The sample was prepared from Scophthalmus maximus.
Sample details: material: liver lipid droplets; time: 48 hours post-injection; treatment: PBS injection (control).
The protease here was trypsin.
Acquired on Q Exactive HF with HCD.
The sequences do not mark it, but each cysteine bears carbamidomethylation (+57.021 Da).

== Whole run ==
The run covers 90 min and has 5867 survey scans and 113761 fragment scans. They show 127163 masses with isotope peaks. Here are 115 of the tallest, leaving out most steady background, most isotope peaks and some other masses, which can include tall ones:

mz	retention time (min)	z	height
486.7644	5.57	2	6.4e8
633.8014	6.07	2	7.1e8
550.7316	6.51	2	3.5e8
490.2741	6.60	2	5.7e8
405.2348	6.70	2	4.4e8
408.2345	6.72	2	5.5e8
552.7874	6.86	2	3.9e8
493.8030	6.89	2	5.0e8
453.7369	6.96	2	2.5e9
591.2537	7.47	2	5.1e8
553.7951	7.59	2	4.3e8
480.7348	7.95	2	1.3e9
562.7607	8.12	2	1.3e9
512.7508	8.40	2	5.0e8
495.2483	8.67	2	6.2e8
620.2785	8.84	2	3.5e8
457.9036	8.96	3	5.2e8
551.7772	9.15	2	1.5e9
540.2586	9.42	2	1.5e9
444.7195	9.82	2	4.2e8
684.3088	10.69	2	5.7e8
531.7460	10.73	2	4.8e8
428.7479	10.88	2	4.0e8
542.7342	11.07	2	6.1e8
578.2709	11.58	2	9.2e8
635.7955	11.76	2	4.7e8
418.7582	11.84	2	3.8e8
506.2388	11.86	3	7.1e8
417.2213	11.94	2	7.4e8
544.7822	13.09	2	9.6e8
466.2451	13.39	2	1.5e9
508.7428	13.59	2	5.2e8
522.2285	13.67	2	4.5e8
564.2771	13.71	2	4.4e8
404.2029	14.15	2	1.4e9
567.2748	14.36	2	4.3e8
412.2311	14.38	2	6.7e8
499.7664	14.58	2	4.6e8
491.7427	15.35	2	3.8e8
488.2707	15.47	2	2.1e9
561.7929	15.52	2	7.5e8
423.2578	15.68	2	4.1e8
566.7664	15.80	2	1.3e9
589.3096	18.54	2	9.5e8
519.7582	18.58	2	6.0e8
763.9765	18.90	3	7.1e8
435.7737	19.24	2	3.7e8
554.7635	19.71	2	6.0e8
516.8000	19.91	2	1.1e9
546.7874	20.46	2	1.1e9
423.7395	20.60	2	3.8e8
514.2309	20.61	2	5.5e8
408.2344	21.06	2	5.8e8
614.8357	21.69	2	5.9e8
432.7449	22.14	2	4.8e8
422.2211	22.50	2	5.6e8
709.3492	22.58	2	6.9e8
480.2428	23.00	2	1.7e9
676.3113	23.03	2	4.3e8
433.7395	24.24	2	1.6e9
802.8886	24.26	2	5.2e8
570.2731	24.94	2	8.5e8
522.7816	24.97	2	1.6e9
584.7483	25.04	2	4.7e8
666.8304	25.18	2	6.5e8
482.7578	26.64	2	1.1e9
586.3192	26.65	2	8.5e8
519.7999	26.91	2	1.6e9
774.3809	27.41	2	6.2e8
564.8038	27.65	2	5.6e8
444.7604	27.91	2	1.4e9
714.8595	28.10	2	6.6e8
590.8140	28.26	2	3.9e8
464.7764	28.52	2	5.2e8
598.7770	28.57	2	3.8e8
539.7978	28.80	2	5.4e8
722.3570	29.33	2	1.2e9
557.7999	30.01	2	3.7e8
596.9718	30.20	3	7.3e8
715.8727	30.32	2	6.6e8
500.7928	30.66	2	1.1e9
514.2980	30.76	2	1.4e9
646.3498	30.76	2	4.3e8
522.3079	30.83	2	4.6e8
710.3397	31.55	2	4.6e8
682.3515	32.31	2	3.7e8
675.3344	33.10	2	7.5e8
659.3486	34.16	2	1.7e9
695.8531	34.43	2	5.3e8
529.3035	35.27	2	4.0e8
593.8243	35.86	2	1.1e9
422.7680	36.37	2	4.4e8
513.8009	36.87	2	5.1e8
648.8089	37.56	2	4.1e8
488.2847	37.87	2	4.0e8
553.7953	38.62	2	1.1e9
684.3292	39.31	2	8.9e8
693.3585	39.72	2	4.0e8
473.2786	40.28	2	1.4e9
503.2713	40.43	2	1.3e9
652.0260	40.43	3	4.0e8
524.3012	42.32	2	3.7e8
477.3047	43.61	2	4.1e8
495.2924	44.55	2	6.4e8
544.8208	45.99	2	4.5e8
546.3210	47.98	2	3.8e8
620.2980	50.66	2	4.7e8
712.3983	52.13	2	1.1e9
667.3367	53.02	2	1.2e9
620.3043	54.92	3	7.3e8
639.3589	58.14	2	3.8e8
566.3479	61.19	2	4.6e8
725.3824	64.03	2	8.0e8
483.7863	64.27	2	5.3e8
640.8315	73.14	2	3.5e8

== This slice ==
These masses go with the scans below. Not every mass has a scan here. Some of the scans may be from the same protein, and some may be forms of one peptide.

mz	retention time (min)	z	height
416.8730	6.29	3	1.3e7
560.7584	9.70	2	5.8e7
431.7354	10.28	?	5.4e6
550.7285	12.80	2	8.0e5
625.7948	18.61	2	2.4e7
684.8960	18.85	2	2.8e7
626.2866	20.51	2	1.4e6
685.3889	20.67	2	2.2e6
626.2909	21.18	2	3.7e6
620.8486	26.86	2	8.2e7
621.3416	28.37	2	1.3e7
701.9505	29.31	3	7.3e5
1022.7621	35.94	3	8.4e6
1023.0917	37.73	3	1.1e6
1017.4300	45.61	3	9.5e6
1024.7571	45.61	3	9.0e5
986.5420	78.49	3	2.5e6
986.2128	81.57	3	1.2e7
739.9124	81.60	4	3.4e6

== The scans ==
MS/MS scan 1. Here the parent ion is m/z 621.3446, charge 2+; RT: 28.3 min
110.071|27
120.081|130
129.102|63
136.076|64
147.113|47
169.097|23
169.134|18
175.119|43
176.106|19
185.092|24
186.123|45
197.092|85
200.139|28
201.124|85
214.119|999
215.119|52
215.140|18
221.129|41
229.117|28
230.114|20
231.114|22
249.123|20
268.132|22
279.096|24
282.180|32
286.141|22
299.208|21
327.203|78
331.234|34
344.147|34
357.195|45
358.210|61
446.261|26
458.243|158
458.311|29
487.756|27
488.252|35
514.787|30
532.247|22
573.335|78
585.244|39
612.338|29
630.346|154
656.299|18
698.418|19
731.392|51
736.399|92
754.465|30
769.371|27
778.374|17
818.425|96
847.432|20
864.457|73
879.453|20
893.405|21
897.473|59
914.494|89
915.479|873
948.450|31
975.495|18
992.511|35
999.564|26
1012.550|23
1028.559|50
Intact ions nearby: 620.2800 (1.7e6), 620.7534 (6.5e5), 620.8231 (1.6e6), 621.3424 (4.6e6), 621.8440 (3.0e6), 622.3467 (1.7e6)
Labelled peaks: y_1 +K at 147.113; y_3 +AL at 331.234; y_4 +N[Deamidated] at 446.261; y_6 +PS at 630.346; y_7 +T at 731.392; y_8 +S at 818.425; y_9 +P at 915.479; y_9²⁺ at 458.243; y_10 +I at 1028.559; y_10²⁺ at 514.787; b_2 +VN at 214.119; b_3 +I at 327.203; b_6 +PST at 612.338; y_1-H2O at 129.102; y_7-H2O²⁺ at 357.195; y_9-H2O at 897.473; b_2-NH3 at 197.092; a_2 at 186.123; a_3 at 299.208; internal PS at 185.092; internal PST-H2O at 268.132; internal PST at 286.141
Candidates:
1) VNIPSTPSN[Deamidated]ALK (98%)

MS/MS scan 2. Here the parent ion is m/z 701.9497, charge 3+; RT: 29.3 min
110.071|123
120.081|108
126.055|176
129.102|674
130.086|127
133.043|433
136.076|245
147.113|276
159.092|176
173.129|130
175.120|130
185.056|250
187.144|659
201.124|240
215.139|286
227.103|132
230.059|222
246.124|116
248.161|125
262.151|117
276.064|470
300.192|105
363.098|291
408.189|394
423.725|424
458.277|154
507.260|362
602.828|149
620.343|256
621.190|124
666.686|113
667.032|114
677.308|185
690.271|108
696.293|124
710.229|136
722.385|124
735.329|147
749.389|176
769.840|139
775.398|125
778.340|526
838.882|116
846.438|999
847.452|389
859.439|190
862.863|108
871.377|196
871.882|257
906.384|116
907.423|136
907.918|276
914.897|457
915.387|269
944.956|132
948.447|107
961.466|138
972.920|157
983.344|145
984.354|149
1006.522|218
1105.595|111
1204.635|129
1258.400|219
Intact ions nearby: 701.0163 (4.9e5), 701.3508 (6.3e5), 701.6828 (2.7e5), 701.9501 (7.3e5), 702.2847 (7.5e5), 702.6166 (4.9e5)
Labelled peaks: y_1 +K at 147.113; y_2 +T at 248.161; y_3 +C at 408.189; y_4 +V at 507.260; y_5 +I at 620.343; y_6 +E at 749.389; y_7 +P at 846.438; y_7²⁺ at 423.725; y_8 +D at 961.466; y_14²⁺ at 778.340; y_15²⁺ +W at 871.377; y_16²⁺ +S at 914.897; b_2 +CD at 276.064; b_3 +S at 363.098; b_11 at 1258.400; y_1-H2O at 129.102; y_1-NH3 at 130.086; y_15-NH3²⁺ at 862.863; y_16-NH3²⁺ at 906.384; a_1 at 133.043; internal PE at 227.103; Imm-W at 159.092; y_15²⁺ iso1 at 871.882
Candidates:
1) CDSWSDAANNDPEIVCTK and a sodium ion in place of a proton (+21.982 Da), position not fixed by the fragments (90%)

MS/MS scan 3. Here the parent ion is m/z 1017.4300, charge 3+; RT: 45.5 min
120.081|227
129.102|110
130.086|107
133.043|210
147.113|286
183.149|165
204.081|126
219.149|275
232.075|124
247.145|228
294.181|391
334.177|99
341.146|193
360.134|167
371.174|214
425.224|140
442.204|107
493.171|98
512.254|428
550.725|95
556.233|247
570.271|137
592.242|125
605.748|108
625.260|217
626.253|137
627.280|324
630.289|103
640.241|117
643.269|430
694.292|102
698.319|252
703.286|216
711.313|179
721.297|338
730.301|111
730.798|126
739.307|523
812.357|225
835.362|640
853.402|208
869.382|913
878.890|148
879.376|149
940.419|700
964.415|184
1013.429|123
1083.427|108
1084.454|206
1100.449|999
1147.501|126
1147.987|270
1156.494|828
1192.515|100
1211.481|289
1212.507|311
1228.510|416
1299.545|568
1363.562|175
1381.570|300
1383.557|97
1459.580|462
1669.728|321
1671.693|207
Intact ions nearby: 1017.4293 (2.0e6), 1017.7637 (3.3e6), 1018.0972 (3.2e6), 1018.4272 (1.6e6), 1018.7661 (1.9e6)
Labelled peaks: y_1 +K at 147.113; y_2 +F at 294.181; y_3 +M at 425.224; y_4 +S at 512.254; y_5 +D at 627.280; y_6 +A at 698.319; y_7 +N at 812.357; y_8 +G at 869.382; y_9 +A at 940.419; y_10 +C at 1100.449; y_10²⁺ at 550.725; y_11 +Q at 1228.510; y_12 +A at 1299.545; y_13 +C at 1459.580; y_13²⁺ at 730.301; y_15 +PL at 1669.728; y_15²⁺ at 835.362; y_22²⁺ at 1156.494; b_2 +VF at 247.145; b_3 +S at 334.177; b_7 at 739.307; b_10 +PGA at 964.415; b_14 at 1381.570; y_1-H2O at 129.102; y_1-NH3 at 130.086; y_6-NH3²⁺ at 341.146; y_10-NH3 at 1083.427; y_11-NH3 at 1211.481; y_11-H2O²⁺ at 605.748; y_22-NH3²⁺ at 1147.987; b_7-H2O at 721.297; b_14-H2O at 1363.562; a_2 at 219.149; a_7 at 711.313; internal CA-CO at 204.081; internal CA at 232.075; internal CAQ at 360.134; internal PLC at 371.174; internal PGADTN at 556.233; internal PLCAQ at 570.271; Imm-F at 120.081; Imm-C(cam) at 133.043; y_13²⁺ iso1 at 730.798
Candidates:
1) VFSSSCAPGADTNSPLCAQCAGNADSMFK (99%)

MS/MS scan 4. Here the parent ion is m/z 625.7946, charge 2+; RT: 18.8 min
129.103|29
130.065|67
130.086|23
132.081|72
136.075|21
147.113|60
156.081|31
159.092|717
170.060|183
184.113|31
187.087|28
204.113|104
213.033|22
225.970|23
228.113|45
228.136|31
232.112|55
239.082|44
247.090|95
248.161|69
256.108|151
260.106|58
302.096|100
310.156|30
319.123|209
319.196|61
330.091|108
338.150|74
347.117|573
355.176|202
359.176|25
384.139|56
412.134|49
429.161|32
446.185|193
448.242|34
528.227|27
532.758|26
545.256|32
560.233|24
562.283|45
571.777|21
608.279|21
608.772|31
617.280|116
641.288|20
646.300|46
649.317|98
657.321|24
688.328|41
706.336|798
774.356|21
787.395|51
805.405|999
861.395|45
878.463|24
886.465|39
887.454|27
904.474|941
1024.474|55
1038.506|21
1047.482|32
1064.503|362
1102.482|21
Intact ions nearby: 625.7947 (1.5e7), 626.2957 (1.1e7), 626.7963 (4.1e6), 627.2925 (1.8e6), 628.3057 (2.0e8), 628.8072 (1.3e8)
Labelled peaks: y_1 +K at 147.113; y_2 +T at 248.161; y_3 +A at 319.196; y_4 +E at 448.242; y_5 +N at 562.283; y_6 +S at 649.317; y_7 +G at 706.336; y_8 +V at 805.405; y_9 +V at 904.474; y_10 +C at 1064.503; y_10²⁺ at 532.758; b_2 +WC at 347.117; b_3 +V at 446.185; b_4 +V at 545.256; y_1-H2O at 129.103; y_1-NH3 at 130.086; y_7-H2O at 688.328; y_8-H2O at 787.395; y_9-H2O at 886.465; y_9-NH3 at 887.454; y_10-NH3 at 1047.482; a_2 at 319.123; prec-NH3²⁺ at 617.280; internal CV-CO at 232.112; internal CV at 260.106; internal CVV at 359.176; Imm-W at 159.092
Candidates:
1) WCVVGSNEATK (99%)

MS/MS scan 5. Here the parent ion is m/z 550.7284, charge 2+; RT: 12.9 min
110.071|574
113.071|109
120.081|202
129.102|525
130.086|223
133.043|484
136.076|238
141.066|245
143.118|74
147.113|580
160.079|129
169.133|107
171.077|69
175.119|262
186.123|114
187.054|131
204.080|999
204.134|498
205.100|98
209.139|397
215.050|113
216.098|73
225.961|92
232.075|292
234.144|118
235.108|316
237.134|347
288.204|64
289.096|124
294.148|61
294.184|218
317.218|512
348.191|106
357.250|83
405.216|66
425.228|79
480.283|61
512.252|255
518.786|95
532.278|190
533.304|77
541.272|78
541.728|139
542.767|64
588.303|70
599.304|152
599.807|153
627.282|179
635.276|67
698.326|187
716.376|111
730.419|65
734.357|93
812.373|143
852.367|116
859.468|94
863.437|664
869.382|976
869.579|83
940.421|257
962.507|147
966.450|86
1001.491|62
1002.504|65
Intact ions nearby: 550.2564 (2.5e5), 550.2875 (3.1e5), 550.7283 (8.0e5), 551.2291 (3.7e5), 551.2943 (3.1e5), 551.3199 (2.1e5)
Compared with scan 3, this peptide measures about 1949.83 Da lighter. The peaks in common include scan 3's y_2, y_3, y_4, y_5, y_6, y_7, y_8 and y_9.
Labelled peaks: y_1 +K at 147.113; y_2 +F at 294.184; y_3 +M at 425.228; y_4 +S at 512.252; y_5 +D at 627.282; y_6 +A at 698.326; y_7 +N at 812.373; y_8 +G at 869.382; y_9 +A at 940.421; b_2 +CA at 232.075; b_3 +G at 289.096; y_1-H2O at 129.102; y_1-NH3 at 130.086; y_8-NH3 at 852.367; a_1 at 133.043; a_2 at 204.080; prec-H2O²⁺ at 541.728; Imm-F at 120.081
Candidates:
1) CAGNADSMFK (99%)

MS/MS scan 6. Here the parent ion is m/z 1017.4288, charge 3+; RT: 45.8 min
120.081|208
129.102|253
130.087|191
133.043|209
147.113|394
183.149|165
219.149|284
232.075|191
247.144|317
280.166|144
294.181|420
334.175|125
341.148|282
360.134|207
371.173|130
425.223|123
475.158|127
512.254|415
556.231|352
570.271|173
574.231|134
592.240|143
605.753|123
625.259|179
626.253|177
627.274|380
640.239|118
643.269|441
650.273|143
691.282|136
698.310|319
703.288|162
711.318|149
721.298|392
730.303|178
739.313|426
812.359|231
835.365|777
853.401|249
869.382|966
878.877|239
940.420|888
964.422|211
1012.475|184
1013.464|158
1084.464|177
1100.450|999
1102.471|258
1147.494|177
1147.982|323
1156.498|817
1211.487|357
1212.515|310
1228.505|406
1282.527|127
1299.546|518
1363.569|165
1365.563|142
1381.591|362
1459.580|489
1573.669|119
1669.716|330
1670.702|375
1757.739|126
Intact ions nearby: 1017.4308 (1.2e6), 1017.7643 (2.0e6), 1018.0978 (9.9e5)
The same precursor as scan 3 and at about the same time. The peaks in common include that scan's y_10, y_11, y_12, y_13, y_13²⁺, y_15, y_15²⁺ and y_22²⁺.
Labelled peaks: y_1 +K at 147.113; y_2 +F at 294.181; y_3 +M at 425.223; y_4 +S at 512.254; y_5 +D at 627.274; y_6 +A at 698.310; y_7 +N at 812.359; y_8 +G at 869.382; y_9 +A at 940.420; y_10 +C at 1100.450; y_11 +Q at 1228.505; y_12 +A at 1299.546; y_12²⁺ at 650.273; y_13 +C at 1459.580; y_13²⁺ at 730.303; y_15 +PL at 1669.716; y_15²⁺ at 835.365; y_16²⁺ +S at 878.877; y_22²⁺ at 1156.498; b_2 +VF at 247.144; b_3 +S at 334.175; b_7 at 739.313; b_10 +PGA at 964.422; y_1-H2O at 129.102; y_1-NH3 at 130.087; y_6-NH3²⁺ at 341.148; y_11-NH3 at 1211.487; y_11-H2O²⁺ at 605.753; y_12-NH3 at 1282.527; y_22-H2O²⁺ at 1147.494; y_22-NH3²⁺ at 1147.982; b_7-H2O at 721.298; b_14-H2O at 1363.569; a_2 at 219.149; a_7 at 711.318; internal CA at 232.075; internal CAQ at 360.134; internal PLC at 371.173; internal PLCAQ at 570.271; Imm-F at 120.081; Imm-C(cam) at 133.043
Candidates:
1) VFSSSCAPGADTNSPLCAQCAGNADSMFK (99%)

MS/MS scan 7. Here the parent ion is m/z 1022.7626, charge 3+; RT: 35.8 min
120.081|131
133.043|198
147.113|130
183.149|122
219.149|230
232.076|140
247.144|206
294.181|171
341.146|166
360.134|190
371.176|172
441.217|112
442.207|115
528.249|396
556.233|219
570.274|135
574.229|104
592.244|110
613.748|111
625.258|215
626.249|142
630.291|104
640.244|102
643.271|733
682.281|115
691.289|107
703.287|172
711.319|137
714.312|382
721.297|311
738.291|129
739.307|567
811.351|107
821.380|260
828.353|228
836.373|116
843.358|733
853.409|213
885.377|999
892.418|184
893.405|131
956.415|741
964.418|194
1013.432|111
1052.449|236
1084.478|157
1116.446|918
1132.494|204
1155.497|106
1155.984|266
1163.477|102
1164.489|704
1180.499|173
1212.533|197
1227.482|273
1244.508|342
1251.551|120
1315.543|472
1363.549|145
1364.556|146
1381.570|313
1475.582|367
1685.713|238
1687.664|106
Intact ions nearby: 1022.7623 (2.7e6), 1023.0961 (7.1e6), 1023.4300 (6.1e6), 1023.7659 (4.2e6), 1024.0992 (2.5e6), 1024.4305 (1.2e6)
Compared with scan 3, this peptide measures about 16.00 Da heavier. The peaks in common include that scan's b_2, b_7, b_10, b_14, y_1 and y_2. Shifted by that mass: that scan's y_3 to 441.217, y_4 to 528.249, y_5 to 643.271, y_6 to 714.312, y_7 to 828.353.
Labelled peaks: y_1 +K at 147.113; y_2 +F at 294.181; y_3 +M[Oxidation] at 441.217; y_4 +S at 528.249; y_5 +D at 643.271; y_6 +A at 714.312; y_7 +N at 828.353; y_8 +G at 885.377; y_9 +A at 956.415; y_10 +C at 1116.446; y_11 +Q at 1244.508; y_12 +A at 1315.543; y_13 +C at 1475.582; y_13²⁺ at 738.291; y_15 +PL at 1685.713; y_15²⁺ at 843.358; y_22²⁺ at 1164.489; b_2 +VF at 247.144; b_7 at 739.307; b_10 +PGA at 964.418; b_12 +DT at 1180.499; b_14 +NS at 1381.570; y_5-NH3 at 626.249; y_8-CH4SO at 821.380; y_9-CH4SO at 892.418; y_10-CH4SO at 1052.449; y_11-NH3 at 1227.482; y_11-H2O²⁺ at 613.748; y_12-CH4SO at 1251.551; y_22-CH4SO²⁺ at 1132.494; y_22-NH3²⁺ at 1155.984; b_7-H2O at 721.297; b_14-H2O at 1363.549; a_2 at 219.149; a_7 at 711.319; internal CA at 232.076; internal PGAD at 341.146; internal CAQ at 360.134; internal PLC at 371.176; internal PGADTN at 556.233; internal PLCAQ at 570.274; Imm-F at 120.081; Imm-C(cam) at 133.043; b_14-H2O iso1 at 1364.556
Candidates:
1) VFSSSCAPGADTNSPLCAQCAGNADSM[Oxidation]FK (99%)

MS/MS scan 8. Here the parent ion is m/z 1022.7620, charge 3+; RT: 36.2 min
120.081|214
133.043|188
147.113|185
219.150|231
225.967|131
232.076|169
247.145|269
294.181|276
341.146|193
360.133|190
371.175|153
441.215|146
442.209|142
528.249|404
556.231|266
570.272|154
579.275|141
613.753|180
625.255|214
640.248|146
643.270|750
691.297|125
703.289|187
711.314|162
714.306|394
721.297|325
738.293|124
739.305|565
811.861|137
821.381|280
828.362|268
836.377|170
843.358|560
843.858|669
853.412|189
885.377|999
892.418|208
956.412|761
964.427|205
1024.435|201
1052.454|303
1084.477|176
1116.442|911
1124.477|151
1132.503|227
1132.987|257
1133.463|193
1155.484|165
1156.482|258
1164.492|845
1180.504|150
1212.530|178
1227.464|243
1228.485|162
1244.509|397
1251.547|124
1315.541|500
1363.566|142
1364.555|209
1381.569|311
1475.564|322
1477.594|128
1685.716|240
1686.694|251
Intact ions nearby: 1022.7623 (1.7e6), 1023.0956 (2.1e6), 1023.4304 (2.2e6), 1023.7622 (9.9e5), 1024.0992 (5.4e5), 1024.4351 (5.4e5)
Same precursor as scan 7 and at about the same time. Recurring here: that scan's y_10, y_11, y_12, y_13, y_13²⁺, y_15, y_15²⁺ and y_22²⁺.
Labelled peaks: y_1 +K at 147.113; y_2 +F at 294.181; y_3 +M[Oxidation] at 441.215; y_4 +S at 528.249; y_5 +D at 643.270; y_6 +A at 714.306; y_7 +N at 828.362; y_8 +G at 885.377; y_9 +A at 956.412; y_10 +C at 1116.442; y_11 +Q at 1244.509; y_12 +A at 1315.541; y_13 +C at 1475.564; y_13²⁺ at 738.293; y_15 +PL at 1685.716; y_15²⁺ at 843.358; y_22²⁺ at 1164.492; b_2 +VF at 247.145; b_7 at 739.305; b_8 +P at 836.377; b_10 +GA at 964.427; b_12 +DT at 1180.504; b_14 +NS at 1381.569; y_5-CH4SO at 579.275; y_5-H2O at 625.255; y_8-CH4SO at 821.381; y_9-CH4SO at 892.418; y_10-CH4SO at 1052.454; y_11-NH3 at 1227.464; y_11-H2O²⁺ at 613.753; y_12-CH4SO at 1251.547; y_22-H2O²⁺ at 1155.484; b_7-H2O at 721.297; b_14-H2O at 1363.566; b_14-NH3 at 1364.555; a_2 at 219.150; a_7 at 711.314; internal CA at 232.076; internal PGAD at 341.146; internal CAQ at 360.133; internal PLC at 371.175; internal PLCA at 442.209; internal PLCAQ at 570.272; Imm-F at 120.081; Imm-C(cam) at 133.043; y_15²⁺ iso1 at 843.858
Candidates:
1) VFSSSCAPGADTNSPLCAQCAGNADSM[Oxidation]FK (99%)

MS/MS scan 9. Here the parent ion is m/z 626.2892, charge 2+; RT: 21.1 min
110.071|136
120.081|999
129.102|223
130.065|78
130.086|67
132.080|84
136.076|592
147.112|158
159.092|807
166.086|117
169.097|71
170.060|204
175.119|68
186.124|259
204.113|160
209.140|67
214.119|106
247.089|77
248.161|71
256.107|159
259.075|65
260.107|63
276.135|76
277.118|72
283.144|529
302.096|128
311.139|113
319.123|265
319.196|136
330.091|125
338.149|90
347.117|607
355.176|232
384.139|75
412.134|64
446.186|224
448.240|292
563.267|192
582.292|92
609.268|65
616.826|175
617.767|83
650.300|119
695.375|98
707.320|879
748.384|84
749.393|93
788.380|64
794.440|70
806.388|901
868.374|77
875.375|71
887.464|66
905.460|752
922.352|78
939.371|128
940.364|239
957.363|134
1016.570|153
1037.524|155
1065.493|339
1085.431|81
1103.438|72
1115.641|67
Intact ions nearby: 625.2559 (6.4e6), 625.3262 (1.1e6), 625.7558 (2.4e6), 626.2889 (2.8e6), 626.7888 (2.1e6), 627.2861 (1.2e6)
Compared with scan 4, the neutral mass is about 0.99 Da heavier. Recurring here: scan 4's b_2, b_3, y_1, y_2, y_3 and y_4. Shifted by that mass: that scan's y_5 to 563.267, y_6 to 650.300, y_7 to 707.320, y_8 to 806.388, y_9 to 905.460.
Labelled peaks: y_1 +K at 147.112; y_2 +T at 248.161; y_3 +A at 319.196; y_4 +E at 448.240; y_5 +N[Deamidated] at 563.267; y_6 +S at 650.300; y_7 +G at 707.320; y_8 +V at 806.388; y_9 +V at 905.460; y_10 +C at 1065.493; b_2 +WC at 347.117; b_3 +V at 446.186; y_1-H2O at 129.102; y_1-NH3 at 130.086; y_8-H2O at 788.380; a_2 at 319.123; prec-NH3²⁺ at 617.767; internal CV at 260.107; Imm-W at 159.092
Candidates:
1) WCVVGSN[Deamidated]EATK (99%)

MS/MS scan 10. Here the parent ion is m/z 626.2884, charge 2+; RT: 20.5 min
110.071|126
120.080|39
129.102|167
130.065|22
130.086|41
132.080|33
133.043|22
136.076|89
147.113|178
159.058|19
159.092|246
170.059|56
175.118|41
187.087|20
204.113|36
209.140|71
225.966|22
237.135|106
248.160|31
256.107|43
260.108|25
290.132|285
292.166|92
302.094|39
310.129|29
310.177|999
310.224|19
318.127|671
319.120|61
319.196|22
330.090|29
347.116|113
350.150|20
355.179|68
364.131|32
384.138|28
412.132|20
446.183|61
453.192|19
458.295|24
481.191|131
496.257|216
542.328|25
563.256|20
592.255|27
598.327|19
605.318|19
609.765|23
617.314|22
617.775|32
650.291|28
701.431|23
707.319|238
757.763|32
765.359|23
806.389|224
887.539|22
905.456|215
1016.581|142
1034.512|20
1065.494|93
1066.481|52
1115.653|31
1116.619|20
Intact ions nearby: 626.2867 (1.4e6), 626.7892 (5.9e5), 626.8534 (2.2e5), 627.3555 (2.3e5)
The same precursor as scan 9. The peaks in common include scan 9's y_1, y_2, y_3, y_6, y_7, y_8, y_9 and y_10.
Labelled peaks: y_1 +K at 147.113; y_2 +T at 248.160; y_3 +A at 319.196; y_6 +SN[Deamidated]E at 650.291; y_7 +G at 707.319; y_8 +V at 806.389; y_9 +V at 905.456; y_10 +C at 1065.494; b_2 +WC at 347.116; b_3 +V at 446.183; y_1-H2O at 129.102; y_1-NH3 at 130.086; a_2 at 319.120; prec-NH3²⁺ at 617.775; Imm-C(cam) at 133.043; Imm-W at 159.092
Candidates:
1) WCVVGSN[Deamidated]EATK (95%)

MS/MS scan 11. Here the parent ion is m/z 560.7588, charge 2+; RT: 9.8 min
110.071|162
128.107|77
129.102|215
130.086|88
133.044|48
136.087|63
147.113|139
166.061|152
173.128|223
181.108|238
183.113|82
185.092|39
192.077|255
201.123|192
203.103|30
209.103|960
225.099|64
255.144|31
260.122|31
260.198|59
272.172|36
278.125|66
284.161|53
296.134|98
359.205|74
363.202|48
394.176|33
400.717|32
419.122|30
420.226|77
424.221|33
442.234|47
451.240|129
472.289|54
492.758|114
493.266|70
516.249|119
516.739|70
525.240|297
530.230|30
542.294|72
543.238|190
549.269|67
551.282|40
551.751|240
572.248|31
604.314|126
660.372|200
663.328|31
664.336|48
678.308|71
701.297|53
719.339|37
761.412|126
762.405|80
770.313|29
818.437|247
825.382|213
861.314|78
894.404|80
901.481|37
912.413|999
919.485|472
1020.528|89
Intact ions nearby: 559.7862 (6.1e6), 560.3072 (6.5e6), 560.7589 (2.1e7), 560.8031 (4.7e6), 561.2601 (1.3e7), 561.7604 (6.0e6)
Labelled peaks: y_1 +K at 147.113; y_2 +L at 260.198; y_3 +C at 420.226; y_4 +E at 549.269; y_5 +E at 678.308; y_6 +F at 825.382; y_7 +S at 912.413; y_8²⁺ +H at 525.240; b_2 +AH at 209.103; b_3 +S at 296.134; b_5 +FE at 572.248; b_6 +E at 701.297; b_7 +C at 861.314; y_1-H2O at 129.102; y_1-NH3 at 130.086; y_7-H2O at 894.404; b_3-H2O at 278.125; a_2 at 181.108; prec-H2O²⁺ at 551.751; internal HS at 225.099; internal EEC at 419.122; Imm-H at 110.071; Imm-C(cam) at 133.044
Candidates:
1) AHSFEECLK (99%)
Probably mixed in: VTTGTTSLSPR/2 at m/z 560.31, with b_2 at 201.123; y_2 at 272.172; y_3 at 359.205; y_4 at 472.289; y_6 at 660.372; y_7 at 761.412; y_8 at 818.437; y_9 at 919.485; y_10 at 1020.528

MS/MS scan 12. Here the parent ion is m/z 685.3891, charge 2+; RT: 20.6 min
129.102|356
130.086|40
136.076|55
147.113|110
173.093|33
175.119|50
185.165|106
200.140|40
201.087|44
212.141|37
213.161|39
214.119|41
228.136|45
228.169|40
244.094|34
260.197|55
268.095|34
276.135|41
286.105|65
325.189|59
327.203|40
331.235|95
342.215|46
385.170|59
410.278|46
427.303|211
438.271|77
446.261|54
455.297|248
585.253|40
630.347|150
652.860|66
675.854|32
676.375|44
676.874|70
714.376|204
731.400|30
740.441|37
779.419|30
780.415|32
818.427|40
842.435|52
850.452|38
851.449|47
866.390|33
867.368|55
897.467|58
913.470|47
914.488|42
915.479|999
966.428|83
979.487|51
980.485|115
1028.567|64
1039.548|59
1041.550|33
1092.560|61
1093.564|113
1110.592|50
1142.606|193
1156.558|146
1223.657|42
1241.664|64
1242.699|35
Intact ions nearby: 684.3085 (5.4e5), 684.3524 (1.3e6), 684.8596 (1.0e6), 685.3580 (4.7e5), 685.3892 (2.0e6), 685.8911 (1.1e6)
Compared with scan 1, the neutral mass is about 128.09 Da heavier. Shared peaks include that scan's y_1, y_3, y_4, y_6, y_7, y_8, y_9 and y_10. Shifted by that mass: that scan's b_2 to 342.215 (b_3 here), b_3 to 455.297 (b_4 here), b_6 to 740.441 (b_7 here).
Labelled peaks: y_1 +K at 147.113; y_2 +L at 260.197; y_3 +A at 331.235; y_4 +N[Deamidated] at 446.261; y_6 +PS at 630.347; y_7 +T at 731.400; y_8 +S at 818.427; y_9 +P at 915.479; y_10 +I at 1028.567; y_11 +N at 1142.606; y_12 +V at 1241.664; b_2 +KV at 228.169; b_3 +N at 342.215; b_4 +I at 455.297; b_7 +PST at 740.441; b_10 +PSN[Deamidated] at 1039.548; b_11 +A at 1110.592; b_12 +L at 1223.657; y_1-H2O at 129.102; y_1-NH3 at 130.086; y_7-NH3 at 714.376; y_9-H2O at 897.467; b_3-NH3 at 325.189; b_4-NH3 at 438.271; b_11-H2O at 1092.560; b_11-NH3 at 1093.564; a_4 at 427.303; prec-H2O²⁺ at 676.375; prec-NH3²⁺ at 676.874; internal NI-CO at 200.140; internal VN at 214.119; internal NI at 228.136; internal VNI at 327.203; internal PSTPSN[Deamidated] at 585.253
Candidates:
1) KVNIPSTPSN[Deamidated]ALK (99%)

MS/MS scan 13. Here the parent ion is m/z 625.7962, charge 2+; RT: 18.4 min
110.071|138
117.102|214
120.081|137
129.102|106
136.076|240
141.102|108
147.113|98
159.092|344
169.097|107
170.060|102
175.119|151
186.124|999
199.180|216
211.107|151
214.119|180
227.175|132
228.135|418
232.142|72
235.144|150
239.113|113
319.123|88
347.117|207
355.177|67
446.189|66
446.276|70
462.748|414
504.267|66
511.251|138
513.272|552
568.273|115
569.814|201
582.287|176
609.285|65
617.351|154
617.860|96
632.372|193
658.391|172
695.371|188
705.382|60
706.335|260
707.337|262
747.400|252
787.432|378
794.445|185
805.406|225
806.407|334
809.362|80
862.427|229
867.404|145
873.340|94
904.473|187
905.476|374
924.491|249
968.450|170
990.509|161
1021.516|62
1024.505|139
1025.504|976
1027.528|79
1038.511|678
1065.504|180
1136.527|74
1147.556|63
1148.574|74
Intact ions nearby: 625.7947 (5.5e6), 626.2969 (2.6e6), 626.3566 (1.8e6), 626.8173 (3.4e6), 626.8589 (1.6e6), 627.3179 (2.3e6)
The same precursor as scan 4 and at about the same time. Recurring here: scan 4's b_2, b_3, y_1, y_7, y_8 and y_9.
Labelled peaks: y_1 +K at 147.113; y_7 at 706.335; y_8 +V at 805.406; y_9 +V at 904.473; b_2 +WC at 347.117; b_3 +V at 446.189; y_1-H2O at 129.102; a_2 at 319.123; Imm-W at 159.092
Candidates:
1) WCVVGSNEATK (90%)
Probably mixed in: NVNEVIASGYGK/2 at m/z 625.82, with b_2 at 214.119; y_5 at 511.251; y_6 at 582.287; y_7 at 695.371; y_8 at 794.445

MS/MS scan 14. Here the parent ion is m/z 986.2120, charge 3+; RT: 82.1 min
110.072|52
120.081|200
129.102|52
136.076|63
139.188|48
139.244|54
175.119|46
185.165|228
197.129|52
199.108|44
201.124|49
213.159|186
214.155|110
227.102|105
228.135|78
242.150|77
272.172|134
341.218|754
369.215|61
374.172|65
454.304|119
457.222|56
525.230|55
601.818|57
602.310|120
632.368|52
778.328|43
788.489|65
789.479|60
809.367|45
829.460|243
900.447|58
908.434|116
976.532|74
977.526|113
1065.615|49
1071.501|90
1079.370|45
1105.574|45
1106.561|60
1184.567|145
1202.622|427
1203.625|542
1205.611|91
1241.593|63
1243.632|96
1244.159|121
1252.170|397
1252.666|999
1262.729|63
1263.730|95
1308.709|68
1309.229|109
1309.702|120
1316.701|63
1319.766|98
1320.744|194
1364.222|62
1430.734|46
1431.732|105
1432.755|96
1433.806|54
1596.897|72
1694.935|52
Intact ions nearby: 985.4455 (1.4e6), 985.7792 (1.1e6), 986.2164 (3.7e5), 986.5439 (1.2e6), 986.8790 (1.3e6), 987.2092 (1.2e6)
Labelled peaks: y_7 at 788.489; y_11 at 1262.729; y_12 +G at 1319.766; y_21²⁺ at 1203.625; y_22²⁺ +P at 1252.170; y_23²⁺ +L at 1308.709; b_2 +LV at 213.159; b_3 +Q at 341.218; b_4 +L at 454.304; y_1-H2O at 129.102; y_22-NH3²⁺ at 1243.632; y_24-NH3²⁺ at 1364.222; a_2 at 185.165; internal LGPT at 369.215; internal PPNTD at 525.230; Imm-H at 110.072; Imm-F at 120.081; Imm-Y at 136.076; y_22²⁺ iso1 at 1252.666; y_11 iso1 at 1263.730
Candidates:
1) LVQLPPNTDHFVYLGPTYITILNSLK (90%)

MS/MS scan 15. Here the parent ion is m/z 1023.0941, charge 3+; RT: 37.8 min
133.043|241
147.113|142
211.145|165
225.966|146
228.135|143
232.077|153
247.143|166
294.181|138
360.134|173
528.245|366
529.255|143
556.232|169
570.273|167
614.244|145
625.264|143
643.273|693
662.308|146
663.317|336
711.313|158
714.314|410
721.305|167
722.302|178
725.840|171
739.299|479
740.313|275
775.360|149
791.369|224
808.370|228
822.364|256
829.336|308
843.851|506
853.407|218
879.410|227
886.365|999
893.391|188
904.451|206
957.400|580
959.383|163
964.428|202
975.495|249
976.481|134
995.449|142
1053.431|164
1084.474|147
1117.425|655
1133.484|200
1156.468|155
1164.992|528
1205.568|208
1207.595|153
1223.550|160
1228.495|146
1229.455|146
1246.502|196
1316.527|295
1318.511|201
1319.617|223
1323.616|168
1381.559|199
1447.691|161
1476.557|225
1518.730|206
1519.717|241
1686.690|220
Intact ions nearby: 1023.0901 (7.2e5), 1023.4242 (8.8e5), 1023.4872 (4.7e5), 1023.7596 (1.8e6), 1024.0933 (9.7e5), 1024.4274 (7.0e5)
Compared with scan 7, this peptide measures about 0.99 Da heavier. Shared peaks include that scan's b_7, b_10, b_14, y_1, y_2, y_4, y_5 and y_6. Moved by the same mass: scan 7's y_7 to 829.336, y_8 to 886.365, y_9 to 957.400, y_10 to 1117.425, y_12 to 1316.527.
Labelled peaks: y_1 +K at 147.113; y_2 +F at 294.181; y_4 +SM[Oxidation] at 528.245; y_5 +D at 643.273; y_6 +A at 714.314; y_7 +N[Deamidated] at 829.336; y_8 +G at 886.365; y_9 +A at 957.400; y_10 +C at 1117.425; y_12 +AQ at 1316.527; y_13 +C at 1476.557; y_15 +PL at 1686.690; y_15²⁺ at 843.851; y_22²⁺ at 1164.992; b_2 +VF at 247.143; b_7 at 739.299; b_9 +PG at 893.391; b_10 +A at 964.428; b_14 at 1381.559; y_5-H2O at 625.264; y_8-CH4SO at 822.364; y_10-CH4SO at 1053.431; y_11-H2O²⁺ at 614.244; y_22-NH3²⁺ at 1156.468; b_7-H2O at 721.305; a_7 at 711.313; internal PL at 211.145; internal CA at 232.077; internal CAQ at 360.134; internal PLCAQ at 570.273; Imm-C(cam) at 133.043
Candidates:
1) VFSSSCAPGADTNSPLCAQCAGN[Deamidated]ADSM[Oxidation]FK (99%)

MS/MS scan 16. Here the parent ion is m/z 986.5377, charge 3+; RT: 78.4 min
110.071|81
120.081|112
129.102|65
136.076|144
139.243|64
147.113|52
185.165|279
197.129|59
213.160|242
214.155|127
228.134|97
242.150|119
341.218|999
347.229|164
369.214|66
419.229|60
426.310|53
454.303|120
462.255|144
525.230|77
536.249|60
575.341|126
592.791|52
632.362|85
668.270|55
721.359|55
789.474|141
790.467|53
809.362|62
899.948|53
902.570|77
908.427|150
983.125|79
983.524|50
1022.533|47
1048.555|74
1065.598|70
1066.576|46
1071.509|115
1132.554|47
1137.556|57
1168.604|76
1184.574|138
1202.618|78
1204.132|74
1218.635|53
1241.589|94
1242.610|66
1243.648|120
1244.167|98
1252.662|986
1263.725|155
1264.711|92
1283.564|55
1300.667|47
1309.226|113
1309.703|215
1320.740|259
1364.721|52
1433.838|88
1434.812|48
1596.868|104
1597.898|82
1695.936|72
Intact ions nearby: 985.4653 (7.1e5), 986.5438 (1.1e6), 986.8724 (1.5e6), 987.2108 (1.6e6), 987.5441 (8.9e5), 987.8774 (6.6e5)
Compared with scan 14, this peptide measures about 0.98 Da heavier. Shared peaks include scan 14's b_2, b_3 and b_4. Shifted by that mass, divided by the ion's charge: scan 14's y_7 to 789.474, y_11 to 1263.725, y_12 to 1320.740, y_21²⁺ to 1204.132, y_22²⁺ to 1252.662.
Labelled peaks: y_1 +K at 147.113; y_3 +SL at 347.229; y_4 +N[Deamidated] at 462.255; y_5 +L at 575.341; y_7 +TI at 789.474; y_8 +I at 902.570; y_11 +PTY at 1263.725; y_11²⁺ at 632.362; y_12 +G at 1320.740; y_13 +L at 1433.838; y_14 +Y at 1596.868; y_15 +V at 1695.936; y_21²⁺ at 1204.132; y_22²⁺ +P at 1252.662; b_2 +LV at 213.160; b_3 +Q at 341.218; b_4 +L at 454.303; y_1-H2O at 129.102; y_22-H2O²⁺ at 1243.648; y_23-NH3²⁺ at 1300.667; y_24-NH3²⁺ at 1364.721; a_2 at 185.165; a_4 at 426.310; internal QL-CO at 214.155; internal VQ at 228.134; internal QL at 242.150; internal LGPT at 369.214; internal PPNTD at 525.230; Imm-H at 110.071; Imm-F at 120.081; Imm-Y at 136.076
Candidates:
1) LVQLPPNTDHFVYLGPTYITILN[Deamidated]SLK (99%)

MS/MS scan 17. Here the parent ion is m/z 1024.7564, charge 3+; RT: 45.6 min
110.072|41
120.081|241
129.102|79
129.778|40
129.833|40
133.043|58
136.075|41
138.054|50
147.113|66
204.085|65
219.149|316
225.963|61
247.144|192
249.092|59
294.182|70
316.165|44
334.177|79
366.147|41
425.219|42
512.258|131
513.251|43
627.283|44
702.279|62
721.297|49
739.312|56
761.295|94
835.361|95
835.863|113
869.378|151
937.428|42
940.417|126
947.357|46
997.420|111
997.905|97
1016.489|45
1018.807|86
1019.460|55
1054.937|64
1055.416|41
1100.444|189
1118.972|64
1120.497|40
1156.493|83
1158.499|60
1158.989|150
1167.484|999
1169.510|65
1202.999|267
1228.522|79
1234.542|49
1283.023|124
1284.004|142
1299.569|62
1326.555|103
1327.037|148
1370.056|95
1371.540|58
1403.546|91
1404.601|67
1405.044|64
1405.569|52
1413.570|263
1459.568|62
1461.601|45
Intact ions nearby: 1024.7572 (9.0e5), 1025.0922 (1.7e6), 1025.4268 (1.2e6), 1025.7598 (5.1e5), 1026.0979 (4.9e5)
Relative to scan 3, this peptide measures about 21.98 Da heavier. The peaks in common include that scan's y_5, y_8, y_9, y_10, y_11, y_12, y_13 and y_15²⁺. Shifted by that mass, divided by the ion's charge: scan 3's b_14 to 1403.546, y_22²⁺ to 1167.484.
Labelled peaks: y_1 +K at 147.113; y_2 +F at 294.182; y_3 +M at 425.219; y_4 +S at 512.258; y_5 +D at 627.283; y_8 +GNA at 869.378; y_9 +A at 940.417; y_10 +C at 1100.444; y_11 +Q at 1228.522; y_12 +A at 1299.569; y_13 +C at 1459.568; y_15²⁺ +PL at 835.361; y_19²⁺ at 1054.937; y_21²⁺ +GA at 1118.972; y_22²⁺ +P at 1167.484; y_23²⁺ +A at 1202.999; y_24²⁺ +C at 1283.023; y_25²⁺ +S at 1326.555; y_26²⁺ +S at 1370.056; y_27²⁺ +S at 1413.570; b_2 +VF at 247.144; b_3 +S at 334.177; b_7 at 739.312; b_14 at 1403.546; y_1-H2O at 129.102; y_22-H2O²⁺ at 1158.499; y_22-NH3²⁺ at 1158.989; y_27-NH3²⁺ at 1405.044; b_3-H2O at 316.165; b_7-H2O at 721.297; a_2 at 219.149; internal SMF at 366.147; Imm-F at 120.081; Imm-C(cam) at 133.043; y_15²⁺ iso1 at 835.863
Candidates:
1) VFSSSCAPGADTNSPLCAQCAGNADSMFK with a sodium ion in place of a proton (+21.982 Da); the site is not settled (90%)

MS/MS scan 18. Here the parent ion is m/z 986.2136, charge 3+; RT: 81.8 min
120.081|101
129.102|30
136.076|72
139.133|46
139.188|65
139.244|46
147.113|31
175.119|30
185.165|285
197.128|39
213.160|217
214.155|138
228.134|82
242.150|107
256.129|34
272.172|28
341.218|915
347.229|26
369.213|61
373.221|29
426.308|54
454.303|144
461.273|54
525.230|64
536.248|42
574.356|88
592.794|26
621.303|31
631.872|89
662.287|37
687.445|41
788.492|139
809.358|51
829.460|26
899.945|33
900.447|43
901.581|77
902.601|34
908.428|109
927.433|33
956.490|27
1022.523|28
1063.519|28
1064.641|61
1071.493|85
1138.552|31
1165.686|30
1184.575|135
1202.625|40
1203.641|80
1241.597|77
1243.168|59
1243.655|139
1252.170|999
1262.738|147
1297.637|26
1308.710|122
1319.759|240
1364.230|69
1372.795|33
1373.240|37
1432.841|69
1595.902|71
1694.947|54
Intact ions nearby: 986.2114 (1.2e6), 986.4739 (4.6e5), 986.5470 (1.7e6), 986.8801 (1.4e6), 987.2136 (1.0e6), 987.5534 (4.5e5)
The same precursor as scan 14 and at about the same time. Recurring here: that scan's b_3, b_4, y_7, y_11, y_12, y_21²⁺, y_22²⁺ and y_23²⁺.
Labelled peaks: y_1 +K at 147.113; y_3 +SL at 347.229; y_4 +N at 461.273; y_5 +L at 574.356; y_6 +I at 687.445; y_7 +T at 788.492; y_8 +I at 901.581; y_9 +Y at 1064.641; y_10 +T at 1165.686; y_11 +P at 1262.738; y_11²⁺ at 631.872; y_12 +G at 1319.759; y_13 +L at 1432.841; y_14 +Y at 1595.902; y_21²⁺ at 1203.641; y_22²⁺ +P at 1252.170; y_23²⁺ +L at 1308.710; b_2 +LV at 213.160; b_3 +Q at 341.218; b_4 +L at 454.303; y_1-H2O at 129.102; y_22-H2O²⁺ at 1243.168; y_22-NH3²⁺ at 1243.655; y_24-NH3²⁺ at 1364.230; a_2 at 185.165; a_4 at 426.308; internal QL-CO at 214.155; internal VQ at 228.134; internal QL at 242.150; internal GPT at 256.129; internal LGPT at 369.213; internal PPNTD at 525.230; internal PPNTDH at 662.287; Imm-F at 120.081; Imm-Y at 136.076
Candidates:
1) LVQLPPNTDHFVYLGPTYITILNSLK (99%)

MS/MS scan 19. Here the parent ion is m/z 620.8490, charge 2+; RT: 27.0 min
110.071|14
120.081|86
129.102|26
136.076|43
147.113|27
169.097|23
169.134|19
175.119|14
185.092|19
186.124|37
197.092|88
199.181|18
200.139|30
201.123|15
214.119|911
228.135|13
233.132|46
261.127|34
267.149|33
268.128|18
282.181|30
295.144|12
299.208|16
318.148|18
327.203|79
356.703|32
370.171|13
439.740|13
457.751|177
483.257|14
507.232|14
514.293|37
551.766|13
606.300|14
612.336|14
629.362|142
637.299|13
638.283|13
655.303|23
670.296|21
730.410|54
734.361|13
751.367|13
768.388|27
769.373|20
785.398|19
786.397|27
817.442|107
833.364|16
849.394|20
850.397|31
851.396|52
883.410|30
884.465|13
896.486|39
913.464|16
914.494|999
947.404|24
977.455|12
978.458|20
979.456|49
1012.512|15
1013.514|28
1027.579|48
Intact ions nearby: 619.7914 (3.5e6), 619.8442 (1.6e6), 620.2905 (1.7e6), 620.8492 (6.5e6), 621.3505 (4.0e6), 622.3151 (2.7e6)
Relative to scan 1, the neutral mass is about 0.99 Da lighter. The peaks in common include that scan's b_2, b_3, b_6 and y_1. Shifted by that mass, divided by the ion's charge: that scan's y_6 to 629.362, y_7 to 730.410, y_8 to 817.442, y_9 to 914.494, y_9²⁺ to 457.751.
Labelled peaks: y_1 +K at 147.113; y_6 at 629.362; y_7 +T at 730.410; y_8 +S at 817.442; y_9 +P at 914.494; y_9²⁺ at 457.751; y_10 +I at 1027.579; y_10²⁺ at 514.293; b_2 +VN at 214.119; b_3 +I at 327.203; b_6 +PST at 612.336; y_1-H2O at 129.102; y_7-H2O²⁺ at 356.703; y_9-H2O at 896.486; b_2-NH3 at 197.092; a_2 at 186.124; a_3 at 299.208; internal PS at 185.092; internal NI-CO at 200.139; internal NI at 228.135; internal PSNA at 370.171; internal PSNAL at 483.257
Candidates:
1) VNIPSTPSNALK (99%)
Probably mixed in: FFNYYANM[Oxidation]R/2 at m/z 621.27, with y_1 at 175.119; b_2 at 295.144; y_4 at 507.232; y_5 at 670.296; y_6 at 833.364; y_7 at 947.404

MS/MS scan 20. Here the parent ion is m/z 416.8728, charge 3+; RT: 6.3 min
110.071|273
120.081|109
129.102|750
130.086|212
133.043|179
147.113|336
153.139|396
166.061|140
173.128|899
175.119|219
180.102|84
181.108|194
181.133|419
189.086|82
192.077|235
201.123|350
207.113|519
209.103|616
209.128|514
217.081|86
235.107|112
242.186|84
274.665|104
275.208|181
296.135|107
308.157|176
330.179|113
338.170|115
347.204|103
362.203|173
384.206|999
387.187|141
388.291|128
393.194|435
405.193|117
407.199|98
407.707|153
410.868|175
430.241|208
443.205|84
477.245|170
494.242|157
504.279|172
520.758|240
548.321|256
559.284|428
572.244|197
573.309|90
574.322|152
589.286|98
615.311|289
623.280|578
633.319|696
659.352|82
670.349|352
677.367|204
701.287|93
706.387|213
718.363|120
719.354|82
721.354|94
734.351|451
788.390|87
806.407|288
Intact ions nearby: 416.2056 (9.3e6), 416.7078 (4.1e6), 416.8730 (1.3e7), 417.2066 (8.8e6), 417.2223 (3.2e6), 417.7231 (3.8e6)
Compared with scan 11, this peptide measures about 128.09 Da heavier. Recurring here: scan 11's b_2, b_3, b_5, b_6 and y_1. Shifted by that mass, divided by the ion's charge: that scan's y_2 to 388.291 (y_3 here), y_3 to 548.321 (y_4 here), y_4 to 677.367 (y_5 here), y_5 to 806.407 (y_6 here), y_8²⁺ to 589.286 (y_9²⁺ here).
Labelled peaks: y_1 +K at 147.113; y_2 +K at 275.208; y_3 +L at 388.291; y_4 +C at 548.321; y_4²⁺ at 274.665; y_5 +E at 677.367; y_6 +E at 806.407; y_7²⁺ +F at 477.245; y_8²⁺ +S at 520.758; y_9²⁺ +H at 589.286; y_9³⁺ at 393.194; b_2 +AH at 209.103; b_3 +S at 296.135; b_4 +F at 443.205; b_5 +E at 572.244; b_6 +E at 701.287; y_1-H2O at 129.102; y_1-NH3 at 130.086; y_5-H2O at 659.352; y_5-H2O²⁺ at 330.179; y_6-H2O at 788.390; a_2 at 181.108; prec-H2O³⁺ at 410.868; Imm-H at 110.071; Imm-F at 120.081; Imm-C(cam) at 133.043
Candidates:
1) AHSFEECLKK (99%)

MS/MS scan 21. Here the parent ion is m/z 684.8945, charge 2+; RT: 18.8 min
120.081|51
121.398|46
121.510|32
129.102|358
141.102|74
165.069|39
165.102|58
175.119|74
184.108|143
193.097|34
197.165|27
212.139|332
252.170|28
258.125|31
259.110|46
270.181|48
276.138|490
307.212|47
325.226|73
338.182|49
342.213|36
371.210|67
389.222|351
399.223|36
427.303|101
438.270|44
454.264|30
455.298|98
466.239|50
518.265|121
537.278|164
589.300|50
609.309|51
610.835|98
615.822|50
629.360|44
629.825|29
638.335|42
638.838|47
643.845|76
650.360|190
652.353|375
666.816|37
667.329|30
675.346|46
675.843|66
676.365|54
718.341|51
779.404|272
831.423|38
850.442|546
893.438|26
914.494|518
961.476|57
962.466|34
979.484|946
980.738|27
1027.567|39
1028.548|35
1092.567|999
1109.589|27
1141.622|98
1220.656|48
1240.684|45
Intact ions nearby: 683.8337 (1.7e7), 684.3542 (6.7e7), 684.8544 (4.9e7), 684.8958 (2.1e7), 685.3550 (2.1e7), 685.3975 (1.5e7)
Relative to scan 12, the neutral mass is about 0.99 Da lighter. The peaks in common include that scan's b_3 and b_4. Shifted by that mass: that scan's b_11 to 1109.589, y_6 to 629.360, y_9 to 914.494, y_10 to 1027.567, y_11 to 1141.622.
Labelled peaks: y_6 at 629.360; y_9 +PST at 914.494; y_10 +I at 1027.567; y_11 +N at 1141.622; y_12 +V at 1240.684; b_3 +KVN at 342.213; b_4 +I at 455.298; b_11 at 1109.589; y_1-H2O at 129.102; b_4-NH3 at 438.270; b_11-NH3 at 1092.567; a_4 at 427.303; internal IPST at 399.223
Candidates:
1) KVNIPSTPSNALK (99%)
Probably mixed in: M[Oxidation]KLEAEIAQYR/2 at m/z 684.35, with y_1 at 175.119; b_2 at 276.138; y_2 at 338.182; b_3 at 389.222; y_3 at 466.239; b_4 at 518.265; y_4 at 537.278; b_5 at 589.300; y_5 at 650.360; b_6 at 718.341; y_6 at 779.404; b_7 at 831.423; y_7 at 850.442; y_8 at 979.484; y_10 at 1220.656

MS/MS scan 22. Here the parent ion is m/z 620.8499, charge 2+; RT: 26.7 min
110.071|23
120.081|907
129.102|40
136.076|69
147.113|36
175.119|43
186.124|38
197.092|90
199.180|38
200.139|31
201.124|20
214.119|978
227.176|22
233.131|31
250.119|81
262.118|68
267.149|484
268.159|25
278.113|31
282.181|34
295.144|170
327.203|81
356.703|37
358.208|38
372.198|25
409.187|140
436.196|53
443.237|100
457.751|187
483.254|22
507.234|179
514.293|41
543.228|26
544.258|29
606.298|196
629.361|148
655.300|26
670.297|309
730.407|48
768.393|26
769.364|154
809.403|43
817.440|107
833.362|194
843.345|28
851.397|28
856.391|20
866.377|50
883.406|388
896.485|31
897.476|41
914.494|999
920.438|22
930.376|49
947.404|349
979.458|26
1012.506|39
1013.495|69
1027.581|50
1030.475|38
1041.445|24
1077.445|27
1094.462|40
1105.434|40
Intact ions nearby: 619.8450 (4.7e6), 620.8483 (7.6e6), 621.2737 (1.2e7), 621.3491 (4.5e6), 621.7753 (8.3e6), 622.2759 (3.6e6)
The same precursor as scan 19 and at about the same time. Recurring here: that scan's y_1, y_6, y_7, y_8, y_9, y_9²⁺, y_10 and y_10²⁺.
Labelled peaks: y_1 +K at 147.113; y_6 at 629.361; y_7 +T at 730.407; y_8 +S at 817.440; y_9 +P at 914.494; y_9²⁺ at 457.751; y_10 +I at 1027.581; y_10²⁺ at 514.293; b_2 +VN at 214.119; b_3 +I at 327.203; y_1-H2O at 129.102; y_7-H2O²⁺ at 356.703; y_9-H2O at 896.485; b_2-NH3 at 197.092; a_2 at 186.124; internal PSNAL at 483.254
Candidates:
1) VNIPSTPSNALK (99%)
Probably mixed in: FFNYYANM[Oxidation]R/2 at m/z 621.27, with y_1 at 175.119; b_2 at 295.144; b_3 at 409.187; y_3 at 436.196; y_4 at 507.234; y_5 at 670.297; y_6 at 833.362; y_7 at 947.404

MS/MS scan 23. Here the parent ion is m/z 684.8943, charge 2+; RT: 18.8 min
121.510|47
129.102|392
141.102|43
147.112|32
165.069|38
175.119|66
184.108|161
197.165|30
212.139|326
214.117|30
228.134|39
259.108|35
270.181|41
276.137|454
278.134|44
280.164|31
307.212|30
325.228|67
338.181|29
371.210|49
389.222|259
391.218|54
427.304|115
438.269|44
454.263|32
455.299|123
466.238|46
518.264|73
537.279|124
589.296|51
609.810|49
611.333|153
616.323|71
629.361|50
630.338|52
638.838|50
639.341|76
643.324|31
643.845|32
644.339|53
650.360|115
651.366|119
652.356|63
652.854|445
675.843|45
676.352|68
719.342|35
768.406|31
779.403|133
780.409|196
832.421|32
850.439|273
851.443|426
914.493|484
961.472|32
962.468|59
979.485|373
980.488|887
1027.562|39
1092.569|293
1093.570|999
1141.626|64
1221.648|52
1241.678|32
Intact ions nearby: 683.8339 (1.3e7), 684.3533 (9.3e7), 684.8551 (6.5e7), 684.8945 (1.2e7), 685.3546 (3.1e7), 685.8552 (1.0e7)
The same precursor as scan 21 and at about the same time. The peaks in common include scan 21's b_4, y_6, y_9, y_10 and y_11.
Labelled peaks: y_1 +K at 147.112; y_6 at 629.361; y_9 +PST at 914.493; y_10 +I at 1027.562; y_11 +N at 1141.626; b_4 at 455.299; y_1-H2O at 129.102; b_4-NH3 at 438.269; b_11-NH3 at 1092.569; a_4 at 427.304
Candidates:
1) KVNIPSTPSNALK (90%)
Probably mixed in: M[Oxidation]KLEAEIAQYR/2 at m/z 684.35, with y_1 at 175.119; b_2 at 276.137; y_2 at 338.181; b_3 at 389.222; y_3 at 466.238; b_4 at 518.264; y_4 at 537.279; b_5 at 589.296; y_5 at 650.360; y_6 at 779.403; y_7 at 850.439; y_8 at 979.485

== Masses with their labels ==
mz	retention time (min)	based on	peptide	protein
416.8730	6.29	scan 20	AHSFEECLKK	Serotransferrin (A0A6A4TNT9)
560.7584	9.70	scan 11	AHSFEECLK	Serotransferrin (A0A6A4TNT9)
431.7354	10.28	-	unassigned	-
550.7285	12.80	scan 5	CAGNADSMFK	Serotransferrin (A0A6A4TNT9)
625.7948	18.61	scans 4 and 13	WCVVGSNEATK	Serotransferrin (A0A6A4TNT9)
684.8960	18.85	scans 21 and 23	KVNIPSTPSNALK	Serotransferrin (A0A6A4TNT9)
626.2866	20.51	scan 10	WCVVGSN[Deamidated]EATK	Serotransferrin (A0A6A4TNT9)
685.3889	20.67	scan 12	KVNIPSTPSN[Deamidated]ALK	Serotransferrin (A0A6A4TNT9)
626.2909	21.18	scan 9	WCVVGSN[Deamidated]EATK	Serotransferrin (A0A6A4TNT9)
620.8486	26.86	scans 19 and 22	VNIPSTPSNALK	Serotransferrin (A0A6A4TNT9)
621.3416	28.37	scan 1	VNIPSTPSN[Deamidated]ALK	Serotransferrin (A0A6A4TNT9)
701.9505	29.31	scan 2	CDSWSDAANNDPEIVCTK, carrying a sodium ion in place of a proton (+21.982 Da) at an undetermined site	Serotransferrin (A0A6A4TNT9)
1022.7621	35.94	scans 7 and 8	VFSSSCAPGADTNSPLCAQCAGNADSM[Oxidation]FK	Serotransferrin (A0A6A4TNT9)
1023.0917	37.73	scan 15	VFSSSCAPGADTNSPLCAQCAGN[Deamidated]ADSM[Oxidation]FK	Serotransferrin (A0A6A4TNT9)
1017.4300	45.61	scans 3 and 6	VFSSSCAPGADTNSPLCAQCAGNADSMFK	Serotransferrin (A0A6A4TNT9)
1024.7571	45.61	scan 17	VFSSSCAPGADTNSPLCAQCAGNADSMFK + a sodium ion in place of a proton (+21.982 Da) (site open)	Serotransferrin (A0A6A4TNT9)
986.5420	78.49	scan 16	LVQLPPNTDHFVYLGPTYITILN[Deamidated]SLK	Serotransferrin (A0A6A4TNT9)
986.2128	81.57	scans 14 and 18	LVQLPPNTDHFVYLGPTYITILNSLK	Serotransferrin (A0A6A4TNT9)
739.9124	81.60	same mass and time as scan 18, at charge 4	LVQLPPNTDHFVYLGPTYITILNSLK	Serotransferrin (A0A6A4TNT9)

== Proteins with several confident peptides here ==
- Scans 1, 2, 3, 4, 5, 6, 7, 8, 9, 10, 11, 12, 13, 14, 15, 16, 17, 18, 19, 20, 21, 22 and 23: 9 peptides of Serotransferrin (F2P81_000588, A0A6A4TNT9). These scans cover residues 302-379 and 416-444 of its 2221 residues.